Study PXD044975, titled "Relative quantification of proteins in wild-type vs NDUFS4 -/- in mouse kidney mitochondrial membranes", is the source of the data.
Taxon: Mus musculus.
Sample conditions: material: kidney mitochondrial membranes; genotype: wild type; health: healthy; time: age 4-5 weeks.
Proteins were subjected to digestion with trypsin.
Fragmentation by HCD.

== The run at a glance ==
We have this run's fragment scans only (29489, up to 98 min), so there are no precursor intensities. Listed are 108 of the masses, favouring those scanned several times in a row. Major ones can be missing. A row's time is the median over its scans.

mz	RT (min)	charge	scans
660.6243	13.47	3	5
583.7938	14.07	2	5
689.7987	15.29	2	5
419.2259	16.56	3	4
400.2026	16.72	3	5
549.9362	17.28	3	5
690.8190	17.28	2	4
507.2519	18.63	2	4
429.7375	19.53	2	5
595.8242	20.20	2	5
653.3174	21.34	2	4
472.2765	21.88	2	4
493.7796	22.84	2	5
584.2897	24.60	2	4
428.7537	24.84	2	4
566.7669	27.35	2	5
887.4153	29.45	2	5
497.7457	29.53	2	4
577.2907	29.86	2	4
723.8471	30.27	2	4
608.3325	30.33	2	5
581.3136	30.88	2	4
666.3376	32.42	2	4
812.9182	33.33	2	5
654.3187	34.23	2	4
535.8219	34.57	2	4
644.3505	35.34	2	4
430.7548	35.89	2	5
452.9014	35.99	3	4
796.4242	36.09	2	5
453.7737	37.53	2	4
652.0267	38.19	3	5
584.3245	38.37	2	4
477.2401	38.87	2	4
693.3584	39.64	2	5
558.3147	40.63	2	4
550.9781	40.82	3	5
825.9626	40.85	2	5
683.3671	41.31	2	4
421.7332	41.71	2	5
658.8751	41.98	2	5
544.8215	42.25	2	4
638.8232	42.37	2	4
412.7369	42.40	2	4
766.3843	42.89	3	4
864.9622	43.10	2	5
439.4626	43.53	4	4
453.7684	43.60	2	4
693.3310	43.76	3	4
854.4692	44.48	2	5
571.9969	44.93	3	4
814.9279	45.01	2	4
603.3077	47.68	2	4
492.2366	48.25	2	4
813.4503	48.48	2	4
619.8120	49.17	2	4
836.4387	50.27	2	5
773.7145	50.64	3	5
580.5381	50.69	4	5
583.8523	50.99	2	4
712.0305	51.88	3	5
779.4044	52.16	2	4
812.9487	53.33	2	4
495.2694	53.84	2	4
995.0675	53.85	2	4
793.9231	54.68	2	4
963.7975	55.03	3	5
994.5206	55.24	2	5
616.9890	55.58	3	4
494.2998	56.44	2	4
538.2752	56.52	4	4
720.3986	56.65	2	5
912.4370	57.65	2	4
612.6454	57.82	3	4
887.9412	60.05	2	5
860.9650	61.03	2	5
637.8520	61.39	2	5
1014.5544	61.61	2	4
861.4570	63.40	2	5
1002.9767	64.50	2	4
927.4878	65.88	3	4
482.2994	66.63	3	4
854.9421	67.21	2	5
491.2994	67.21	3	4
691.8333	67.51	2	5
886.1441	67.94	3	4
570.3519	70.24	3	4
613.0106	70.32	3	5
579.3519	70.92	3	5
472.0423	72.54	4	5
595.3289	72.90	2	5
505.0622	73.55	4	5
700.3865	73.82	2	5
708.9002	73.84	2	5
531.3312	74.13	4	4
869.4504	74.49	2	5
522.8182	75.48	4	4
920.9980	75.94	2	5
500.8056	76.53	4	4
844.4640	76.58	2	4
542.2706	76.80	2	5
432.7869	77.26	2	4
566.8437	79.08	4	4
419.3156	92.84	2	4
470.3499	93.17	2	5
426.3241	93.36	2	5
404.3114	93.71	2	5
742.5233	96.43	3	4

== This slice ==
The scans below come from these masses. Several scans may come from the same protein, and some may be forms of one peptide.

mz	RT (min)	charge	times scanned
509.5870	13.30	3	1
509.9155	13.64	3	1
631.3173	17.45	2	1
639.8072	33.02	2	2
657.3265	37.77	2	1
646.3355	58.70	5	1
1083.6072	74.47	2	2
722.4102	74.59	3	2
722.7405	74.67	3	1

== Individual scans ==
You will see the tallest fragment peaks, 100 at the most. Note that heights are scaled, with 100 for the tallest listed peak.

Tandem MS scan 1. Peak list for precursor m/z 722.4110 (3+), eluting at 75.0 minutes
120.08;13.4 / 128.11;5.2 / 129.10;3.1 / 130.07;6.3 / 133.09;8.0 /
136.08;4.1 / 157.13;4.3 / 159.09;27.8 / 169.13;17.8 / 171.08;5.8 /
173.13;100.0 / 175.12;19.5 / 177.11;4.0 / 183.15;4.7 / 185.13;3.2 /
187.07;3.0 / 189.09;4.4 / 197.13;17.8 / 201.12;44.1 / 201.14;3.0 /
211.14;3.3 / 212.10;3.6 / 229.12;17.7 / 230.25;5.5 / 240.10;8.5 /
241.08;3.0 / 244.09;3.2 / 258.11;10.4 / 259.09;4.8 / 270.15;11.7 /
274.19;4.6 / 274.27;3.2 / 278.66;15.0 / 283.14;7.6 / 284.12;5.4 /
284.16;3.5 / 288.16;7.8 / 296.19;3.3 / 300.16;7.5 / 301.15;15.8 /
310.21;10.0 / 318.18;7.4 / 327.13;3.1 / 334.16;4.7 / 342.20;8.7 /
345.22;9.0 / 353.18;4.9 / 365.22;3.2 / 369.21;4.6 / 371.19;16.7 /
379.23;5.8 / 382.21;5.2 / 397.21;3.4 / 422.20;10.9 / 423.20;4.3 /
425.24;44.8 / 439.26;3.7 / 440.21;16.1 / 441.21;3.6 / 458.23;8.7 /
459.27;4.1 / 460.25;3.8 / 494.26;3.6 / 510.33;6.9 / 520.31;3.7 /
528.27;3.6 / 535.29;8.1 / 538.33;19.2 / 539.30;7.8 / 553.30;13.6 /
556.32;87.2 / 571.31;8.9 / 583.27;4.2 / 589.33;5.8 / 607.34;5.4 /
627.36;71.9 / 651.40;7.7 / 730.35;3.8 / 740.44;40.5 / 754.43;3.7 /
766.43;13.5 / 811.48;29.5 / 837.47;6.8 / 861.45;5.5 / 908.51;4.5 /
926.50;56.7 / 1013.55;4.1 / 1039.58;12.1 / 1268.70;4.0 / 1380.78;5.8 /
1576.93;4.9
Rank 1: SISTSLPVLDLIDAIAPNAVR, very high, 99%
Source protein: Plastin-1 (Pls1, Q3V0K9)
Peak assignments:
int AI-CO	157.13
int PV-CO	169.13
int ST-H2O	171.08
a2	173.13
y1	175.12
int LP-CO	183.15
int AI	185.13
int DA	187.07
int ST	189.09
int PV	197.13
b2	201.12
int LP	211.14
int PN	212.10
int LD	229.12
b3-H2O	270.15
y2	274.19
y5++	278.66
int APN	283.14
b3	288.16
int IDA	300.16
int LPV	310.21
int LDL	342.20
y3	345.22
b4-H2O	371.19
int PNAV	382.21
int PVLD	425.24
b5-H2O	458.23
int PVLDL	538.33
y5	556.32
b6-H2O	571.31
b6	589.33
y6	627.36
int PVLDLI	651.40
y7	740.44
y8	811.48
y9	926.50
b10	1013.55
y10	1039.58
y13	1380.78

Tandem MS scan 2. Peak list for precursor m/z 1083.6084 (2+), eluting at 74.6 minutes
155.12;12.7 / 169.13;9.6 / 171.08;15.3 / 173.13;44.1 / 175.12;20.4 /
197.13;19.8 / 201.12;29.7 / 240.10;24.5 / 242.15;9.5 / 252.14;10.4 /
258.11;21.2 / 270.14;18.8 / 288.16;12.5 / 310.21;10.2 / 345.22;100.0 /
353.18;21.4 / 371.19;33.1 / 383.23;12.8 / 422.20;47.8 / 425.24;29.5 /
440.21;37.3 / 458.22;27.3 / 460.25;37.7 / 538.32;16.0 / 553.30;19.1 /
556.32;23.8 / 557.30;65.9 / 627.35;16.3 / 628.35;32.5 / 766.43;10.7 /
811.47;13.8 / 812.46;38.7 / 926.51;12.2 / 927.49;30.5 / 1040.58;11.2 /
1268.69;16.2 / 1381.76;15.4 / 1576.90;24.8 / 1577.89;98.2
Against scan 1, the neutral mass is about 0.99 Da heavier. The peaks in common include scan 1's b2, b3, y1 and y3. Shifted by that mass: scan 1's y5 to 557.30, y6 to 628.35, y8 to 812.46, y9 to 927.49, y10 to 1040.58.
Rank 1: SISTSLPVLDLIDAIAPN(deam)AVR, very high, 98%
Source protein: Plastin-1 (Pls1, Q3V0K9)
Peak assignments:
int PV-CO	169.13
a2	173.13
y1	175.12
int PV	197.13
b2	201.12
b3-H2O	270.14
b3	288.16
int LPV	310.21
y3	345.22
b4-H2O	371.19
int PVLD	425.24
b5-H2O	458.22
y4	460.25
int PVLDL	538.32
y5	557.30
y6	628.35
y8	812.46
y9	927.49
y10	1040.58
y12	1268.69
y13	1381.76
y15	1577.89

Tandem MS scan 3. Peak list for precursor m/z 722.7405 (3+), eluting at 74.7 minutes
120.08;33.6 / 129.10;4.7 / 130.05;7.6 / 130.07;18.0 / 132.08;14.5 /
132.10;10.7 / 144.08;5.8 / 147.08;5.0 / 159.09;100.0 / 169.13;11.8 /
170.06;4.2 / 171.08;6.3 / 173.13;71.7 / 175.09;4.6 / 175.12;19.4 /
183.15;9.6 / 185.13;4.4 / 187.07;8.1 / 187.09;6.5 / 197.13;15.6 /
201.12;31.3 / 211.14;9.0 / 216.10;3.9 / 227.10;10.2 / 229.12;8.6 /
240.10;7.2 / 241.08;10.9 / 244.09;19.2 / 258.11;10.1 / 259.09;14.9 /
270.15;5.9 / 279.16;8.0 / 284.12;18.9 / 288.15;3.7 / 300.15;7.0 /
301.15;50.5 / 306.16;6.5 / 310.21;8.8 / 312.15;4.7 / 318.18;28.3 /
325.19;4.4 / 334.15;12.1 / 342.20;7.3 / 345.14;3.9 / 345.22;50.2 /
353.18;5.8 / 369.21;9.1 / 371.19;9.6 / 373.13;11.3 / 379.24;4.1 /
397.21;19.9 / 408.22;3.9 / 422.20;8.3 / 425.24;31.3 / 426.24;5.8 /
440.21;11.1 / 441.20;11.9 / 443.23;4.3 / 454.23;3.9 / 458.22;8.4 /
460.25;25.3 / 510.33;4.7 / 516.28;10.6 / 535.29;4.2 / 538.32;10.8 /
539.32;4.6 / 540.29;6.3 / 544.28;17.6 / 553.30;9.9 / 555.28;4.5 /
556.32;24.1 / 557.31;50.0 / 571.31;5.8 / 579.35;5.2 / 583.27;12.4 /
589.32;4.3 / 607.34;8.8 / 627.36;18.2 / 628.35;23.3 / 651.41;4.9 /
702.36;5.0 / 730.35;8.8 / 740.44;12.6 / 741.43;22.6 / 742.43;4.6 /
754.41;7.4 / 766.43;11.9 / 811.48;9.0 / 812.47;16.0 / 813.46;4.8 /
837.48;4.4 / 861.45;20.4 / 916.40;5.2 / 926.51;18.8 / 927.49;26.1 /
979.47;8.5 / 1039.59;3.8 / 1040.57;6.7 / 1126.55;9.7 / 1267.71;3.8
Same neutral mass as scan 2, at another charge and at about the same time. The peaks in common include scan 2's y1, y3, y4, y5, y6, y8, y9 and y10.
Rank 1: SISTSLPVLDLIDAIAPN(deam)AVR, very high, 98%
Source protein: Plastin-1 (Pls1, Q3V0K9)
Peak assignments:
a2	173.13
y1	175.12
b2	201.12
b3-H2O	270.15
y5++	279.16
int APN(deam)	284.12
b3	288.15
int IDA	300.15
y6-NH3++	306.16
int LPV	310.21
int LDL	342.20
y3	345.22
b4-H2O	371.19
int IAPN(deam)	397.21
int PVLD	425.24
y4-NH3	443.23
b5-H2O	458.22
y4	460.25
int PVLDL	538.32
y5-NH3	540.29
y5	557.31
b6-H2O	571.31
b6	589.32
y6	628.35
int PVLDLI	651.41
y7	741.43
y8	812.47
y16-NH3++	837.48
y9	927.49
y10	1040.57

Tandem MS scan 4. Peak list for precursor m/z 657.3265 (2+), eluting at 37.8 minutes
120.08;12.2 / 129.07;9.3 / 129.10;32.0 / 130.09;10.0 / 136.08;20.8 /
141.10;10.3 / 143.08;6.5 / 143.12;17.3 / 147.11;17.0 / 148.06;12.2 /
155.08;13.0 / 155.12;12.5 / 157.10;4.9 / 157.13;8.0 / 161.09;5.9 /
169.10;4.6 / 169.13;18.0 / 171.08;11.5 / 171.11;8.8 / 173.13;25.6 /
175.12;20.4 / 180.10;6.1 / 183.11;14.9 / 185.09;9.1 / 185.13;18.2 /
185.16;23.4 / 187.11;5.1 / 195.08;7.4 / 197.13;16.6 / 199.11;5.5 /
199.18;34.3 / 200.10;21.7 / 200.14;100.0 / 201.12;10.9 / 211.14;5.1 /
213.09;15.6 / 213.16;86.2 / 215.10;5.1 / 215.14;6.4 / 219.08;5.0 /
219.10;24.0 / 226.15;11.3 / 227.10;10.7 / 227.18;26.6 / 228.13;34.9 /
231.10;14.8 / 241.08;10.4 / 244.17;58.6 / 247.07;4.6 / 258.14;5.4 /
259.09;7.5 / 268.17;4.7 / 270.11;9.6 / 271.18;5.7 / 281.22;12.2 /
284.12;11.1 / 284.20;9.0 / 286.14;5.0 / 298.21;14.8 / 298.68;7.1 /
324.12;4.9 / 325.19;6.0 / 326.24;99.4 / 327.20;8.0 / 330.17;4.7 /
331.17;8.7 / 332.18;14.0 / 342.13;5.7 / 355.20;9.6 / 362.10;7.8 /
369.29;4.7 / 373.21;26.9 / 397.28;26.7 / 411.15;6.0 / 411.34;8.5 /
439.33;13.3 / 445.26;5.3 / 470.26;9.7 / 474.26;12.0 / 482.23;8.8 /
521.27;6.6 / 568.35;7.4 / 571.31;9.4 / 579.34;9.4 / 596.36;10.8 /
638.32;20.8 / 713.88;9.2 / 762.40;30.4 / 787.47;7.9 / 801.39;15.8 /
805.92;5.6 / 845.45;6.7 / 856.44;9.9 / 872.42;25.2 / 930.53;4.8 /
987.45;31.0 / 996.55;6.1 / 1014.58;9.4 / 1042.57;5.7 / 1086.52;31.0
Rank 1: NIVDAYGVGSYR, very high, 99%
Source protein: V-type proton ATPase 116 kDa subunit a 4 (Atp6v0a4, Q920R6) (or a close relative)
Peak assignments:
imm Y	136.08
y1	175.12
a2	200.14
b2	228.13
int VDA	286.14
b3	327.20
y4	482.23
y6	638.32
y7	801.39
y8	872.42
y9	987.45
y10	1086.52

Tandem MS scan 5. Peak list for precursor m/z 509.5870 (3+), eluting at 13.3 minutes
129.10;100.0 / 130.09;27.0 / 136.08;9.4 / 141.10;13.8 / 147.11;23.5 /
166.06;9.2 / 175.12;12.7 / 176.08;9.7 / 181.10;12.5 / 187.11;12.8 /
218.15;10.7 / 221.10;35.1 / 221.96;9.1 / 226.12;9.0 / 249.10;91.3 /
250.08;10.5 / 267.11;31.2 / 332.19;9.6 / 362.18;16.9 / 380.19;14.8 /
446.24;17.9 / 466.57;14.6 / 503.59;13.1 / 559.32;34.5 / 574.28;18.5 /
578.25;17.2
Rank 1: EHLTDEDKLNNAK, very high, 99%
Source protein: Plastin-1 (Pls1, Q3V0K9)
Peak assignments:
y1-H2O	129.10
y1-NH3	130.09
y1	147.11
y2	218.15
b2-H2O	249.10
b2	267.11
y3	332.19
b3-H2O	362.18
b3	380.19
y4	446.24
y12+++	466.57
precursor-H2O+++	503.59
y5	559.32
y10++	574.28
b5-H2O	578.25

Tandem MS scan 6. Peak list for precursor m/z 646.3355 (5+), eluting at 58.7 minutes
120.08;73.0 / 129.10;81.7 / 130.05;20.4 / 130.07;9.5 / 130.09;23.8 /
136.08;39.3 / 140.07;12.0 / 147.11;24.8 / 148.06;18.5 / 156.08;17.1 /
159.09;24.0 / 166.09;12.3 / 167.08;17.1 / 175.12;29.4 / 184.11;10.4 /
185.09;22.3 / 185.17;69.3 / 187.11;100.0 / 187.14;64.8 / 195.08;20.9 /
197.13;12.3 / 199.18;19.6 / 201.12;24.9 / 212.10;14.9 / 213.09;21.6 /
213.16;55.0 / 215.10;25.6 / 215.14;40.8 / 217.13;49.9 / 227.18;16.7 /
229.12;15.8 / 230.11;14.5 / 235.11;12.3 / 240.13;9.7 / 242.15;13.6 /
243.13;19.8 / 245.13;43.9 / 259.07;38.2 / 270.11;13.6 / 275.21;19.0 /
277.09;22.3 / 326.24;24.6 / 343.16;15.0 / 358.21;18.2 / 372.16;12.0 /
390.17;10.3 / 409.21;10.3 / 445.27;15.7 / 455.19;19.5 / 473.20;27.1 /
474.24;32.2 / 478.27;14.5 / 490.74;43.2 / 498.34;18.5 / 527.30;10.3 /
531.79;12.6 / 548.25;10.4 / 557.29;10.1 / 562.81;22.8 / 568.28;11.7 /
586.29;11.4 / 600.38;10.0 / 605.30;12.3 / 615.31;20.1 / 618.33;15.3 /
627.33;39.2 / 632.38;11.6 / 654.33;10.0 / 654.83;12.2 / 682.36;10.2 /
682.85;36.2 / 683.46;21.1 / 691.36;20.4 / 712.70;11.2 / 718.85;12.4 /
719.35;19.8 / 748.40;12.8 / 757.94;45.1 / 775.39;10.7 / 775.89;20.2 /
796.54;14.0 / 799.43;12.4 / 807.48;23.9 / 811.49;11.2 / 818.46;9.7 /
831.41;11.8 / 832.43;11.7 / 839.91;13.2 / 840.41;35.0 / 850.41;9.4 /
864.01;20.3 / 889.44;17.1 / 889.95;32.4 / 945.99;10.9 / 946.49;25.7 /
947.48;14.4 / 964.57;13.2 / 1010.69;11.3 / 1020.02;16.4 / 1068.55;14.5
Rank 1: EM(ox)ITLETTLEKLEGELQEANQSHQALKK, high, 90%
Source protein: V-type proton ATPase 116 kDa subunit a 4 (Atp6v0a4, Q920R6)
Peak assignments:
y1-H2O	129.10
y1-NH3	130.09
y1	147.11
b2-CH4SO	213.09
y6+++	242.15
b2-H2O	259.07
y2	275.21
b2	277.09
b3-H2O	372.16
b3	390.17
b4-H2O	473.20
y9++	527.30
y10++	562.81
b5-H2O	586.29
y11-H2O++	618.33
y11++	627.33
y12-H2O++	682.36
y12-NH3++	682.85
y12++	691.36
y7	811.49
y22+++	832.43
b25+++	947.48

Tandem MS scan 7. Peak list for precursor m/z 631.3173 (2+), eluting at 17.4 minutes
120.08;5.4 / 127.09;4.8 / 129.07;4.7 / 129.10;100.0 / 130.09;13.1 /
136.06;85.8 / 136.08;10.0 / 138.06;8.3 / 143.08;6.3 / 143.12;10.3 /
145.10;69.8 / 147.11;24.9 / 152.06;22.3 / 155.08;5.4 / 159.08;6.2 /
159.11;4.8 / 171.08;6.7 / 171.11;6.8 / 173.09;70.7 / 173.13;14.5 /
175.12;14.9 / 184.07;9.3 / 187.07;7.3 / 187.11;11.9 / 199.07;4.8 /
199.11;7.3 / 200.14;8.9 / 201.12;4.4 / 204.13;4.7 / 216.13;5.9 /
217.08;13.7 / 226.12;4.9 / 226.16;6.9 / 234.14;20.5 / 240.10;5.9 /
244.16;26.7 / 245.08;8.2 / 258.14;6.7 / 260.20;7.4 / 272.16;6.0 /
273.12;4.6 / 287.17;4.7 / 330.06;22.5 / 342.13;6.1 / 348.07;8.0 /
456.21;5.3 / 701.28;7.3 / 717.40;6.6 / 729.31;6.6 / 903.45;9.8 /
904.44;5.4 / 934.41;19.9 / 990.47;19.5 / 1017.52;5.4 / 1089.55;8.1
Rank 1: TAVSGEDASTVPK, high, 90%
Source protein: Putative lipid scramblase CLPTM1 (Clptm1, Q8VBZ3)
Peak assignments:
y1-H2O	129.10
y1-NH3	130.09
a2	145.10
y1	147.11
b2-H2O	155.08
b2	173.09
y2-H2O	226.16
y2	244.16
int AVS	258.14
b3	272.16
y9	903.45
y10	990.47
y11	1089.55

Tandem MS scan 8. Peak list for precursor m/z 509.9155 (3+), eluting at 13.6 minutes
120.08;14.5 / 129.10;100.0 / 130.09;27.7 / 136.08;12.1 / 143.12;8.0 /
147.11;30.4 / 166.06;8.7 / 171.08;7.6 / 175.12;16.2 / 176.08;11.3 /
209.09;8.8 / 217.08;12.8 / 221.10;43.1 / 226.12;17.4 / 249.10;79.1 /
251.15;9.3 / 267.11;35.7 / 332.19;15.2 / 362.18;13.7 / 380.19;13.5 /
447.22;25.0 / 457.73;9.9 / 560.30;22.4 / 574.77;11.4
Against scan 5, the neutral mass is about 0.99 Da heavier. The peaks in common include that scan's b2, b3, y1 and y3. Moved by the same mass, divided by the ion's charge: that scan's y4 to 447.22, y5 to 560.30, y10++ to 574.77.
Rank 1: EHLTDEDKLN(deam)NAK, high, 95%
Source protein: Plastin-1 (Pls1, Q3V0K9)
Peak assignments:
y1-H2O	129.10
y1-NH3	130.09
y1	147.11
int TD	217.08
b2-H2O	249.10
int HL	251.15
b2	267.11
y3	332.19
b3-H2O	362.18
b3	380.19
y4	447.22
y8-H2O++	457.73
y5	560.30
y10++	574.77

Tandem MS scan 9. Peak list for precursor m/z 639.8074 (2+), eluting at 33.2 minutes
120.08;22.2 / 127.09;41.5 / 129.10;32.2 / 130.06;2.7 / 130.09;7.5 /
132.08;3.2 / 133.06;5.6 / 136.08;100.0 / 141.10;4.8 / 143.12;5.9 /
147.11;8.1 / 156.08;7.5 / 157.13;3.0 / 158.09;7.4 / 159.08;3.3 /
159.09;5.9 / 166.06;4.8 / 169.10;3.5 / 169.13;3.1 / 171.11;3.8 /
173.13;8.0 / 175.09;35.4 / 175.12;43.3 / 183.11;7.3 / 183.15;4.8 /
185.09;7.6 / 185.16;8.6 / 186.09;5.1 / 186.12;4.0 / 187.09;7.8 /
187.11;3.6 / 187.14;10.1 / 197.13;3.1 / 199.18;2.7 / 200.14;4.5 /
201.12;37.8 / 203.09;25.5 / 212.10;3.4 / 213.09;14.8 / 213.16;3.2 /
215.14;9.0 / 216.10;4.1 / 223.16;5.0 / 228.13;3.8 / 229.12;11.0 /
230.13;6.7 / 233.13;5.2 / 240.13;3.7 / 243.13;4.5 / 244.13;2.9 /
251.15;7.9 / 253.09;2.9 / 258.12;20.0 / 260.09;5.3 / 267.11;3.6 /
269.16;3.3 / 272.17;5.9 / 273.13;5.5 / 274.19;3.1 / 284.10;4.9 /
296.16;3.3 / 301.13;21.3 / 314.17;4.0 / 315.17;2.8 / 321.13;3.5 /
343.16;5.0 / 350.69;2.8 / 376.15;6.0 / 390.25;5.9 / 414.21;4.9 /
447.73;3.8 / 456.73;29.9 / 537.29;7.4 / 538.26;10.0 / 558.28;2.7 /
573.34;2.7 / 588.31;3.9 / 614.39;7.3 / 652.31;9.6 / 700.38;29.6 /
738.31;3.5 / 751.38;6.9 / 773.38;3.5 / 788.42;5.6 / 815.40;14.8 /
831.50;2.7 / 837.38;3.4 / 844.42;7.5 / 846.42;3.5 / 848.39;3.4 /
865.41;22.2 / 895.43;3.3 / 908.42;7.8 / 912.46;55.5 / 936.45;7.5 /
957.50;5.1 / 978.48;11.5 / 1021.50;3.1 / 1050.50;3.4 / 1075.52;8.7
Rank 1: DLNANVN(deam)SFQR, low, 60%; or DLNANVNSFQ(deam)R, very low, 25%
Source protein: V-type proton ATPase 116 kDa subunit a 4 (Atp6v0a4, Q920R6)
Peak assignments for the leading candidate:
imm F	120.08
y1-NH3	158.09
y1	175.12
a2	201.12
b2	229.12
a3	315.17
b3	343.16
y5	652.31
y6	751.38
y7-NH3	848.39
y7	865.41
y8	936.45
y9	1050.50

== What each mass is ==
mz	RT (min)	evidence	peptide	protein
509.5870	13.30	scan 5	EHLTDEDKLNNAK	Pls1
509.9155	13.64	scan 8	EHLTDEDKLN(deam)NAK	Pls1
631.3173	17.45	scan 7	TAVSGEDASTVPK	Clptm1
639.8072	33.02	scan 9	DLNANVN(deam)SFQR (site uncertain)	Atp6v0a4
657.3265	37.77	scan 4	NIVDAYGVGSYR	Atp6v0a4 (or a close relative)
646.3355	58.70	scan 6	EM(ox)ITLETTLEKLEGELQEANQSHQALKK	Atp6v0a4
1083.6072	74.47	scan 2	SISTSLPVLDLIDAIAPN(deam)AVR	Pls1
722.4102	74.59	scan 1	SISTSLPVLDLIDAIAPNAVR	Pls1
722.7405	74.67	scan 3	SISTSLPVLDLIDAIAPN(deam)AVR	Pls1

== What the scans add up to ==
- Scans 1, 2, 3, 5 and 8: 2 peptides of Plastin-1 (Pls1, Q3V0K9). These scans cover residues 547-567 and 574-586 of its 630 residues.
- Scans 4, 6 and 9: 3 peptides of V-type proton ATPase 116 kDa subunit a 4 (Atp6v0a4, Q920R6). These scans cover residues 39-49, 92-119 and 378-389 of its 833 residues. 1 of the peptides could also come from a close relative.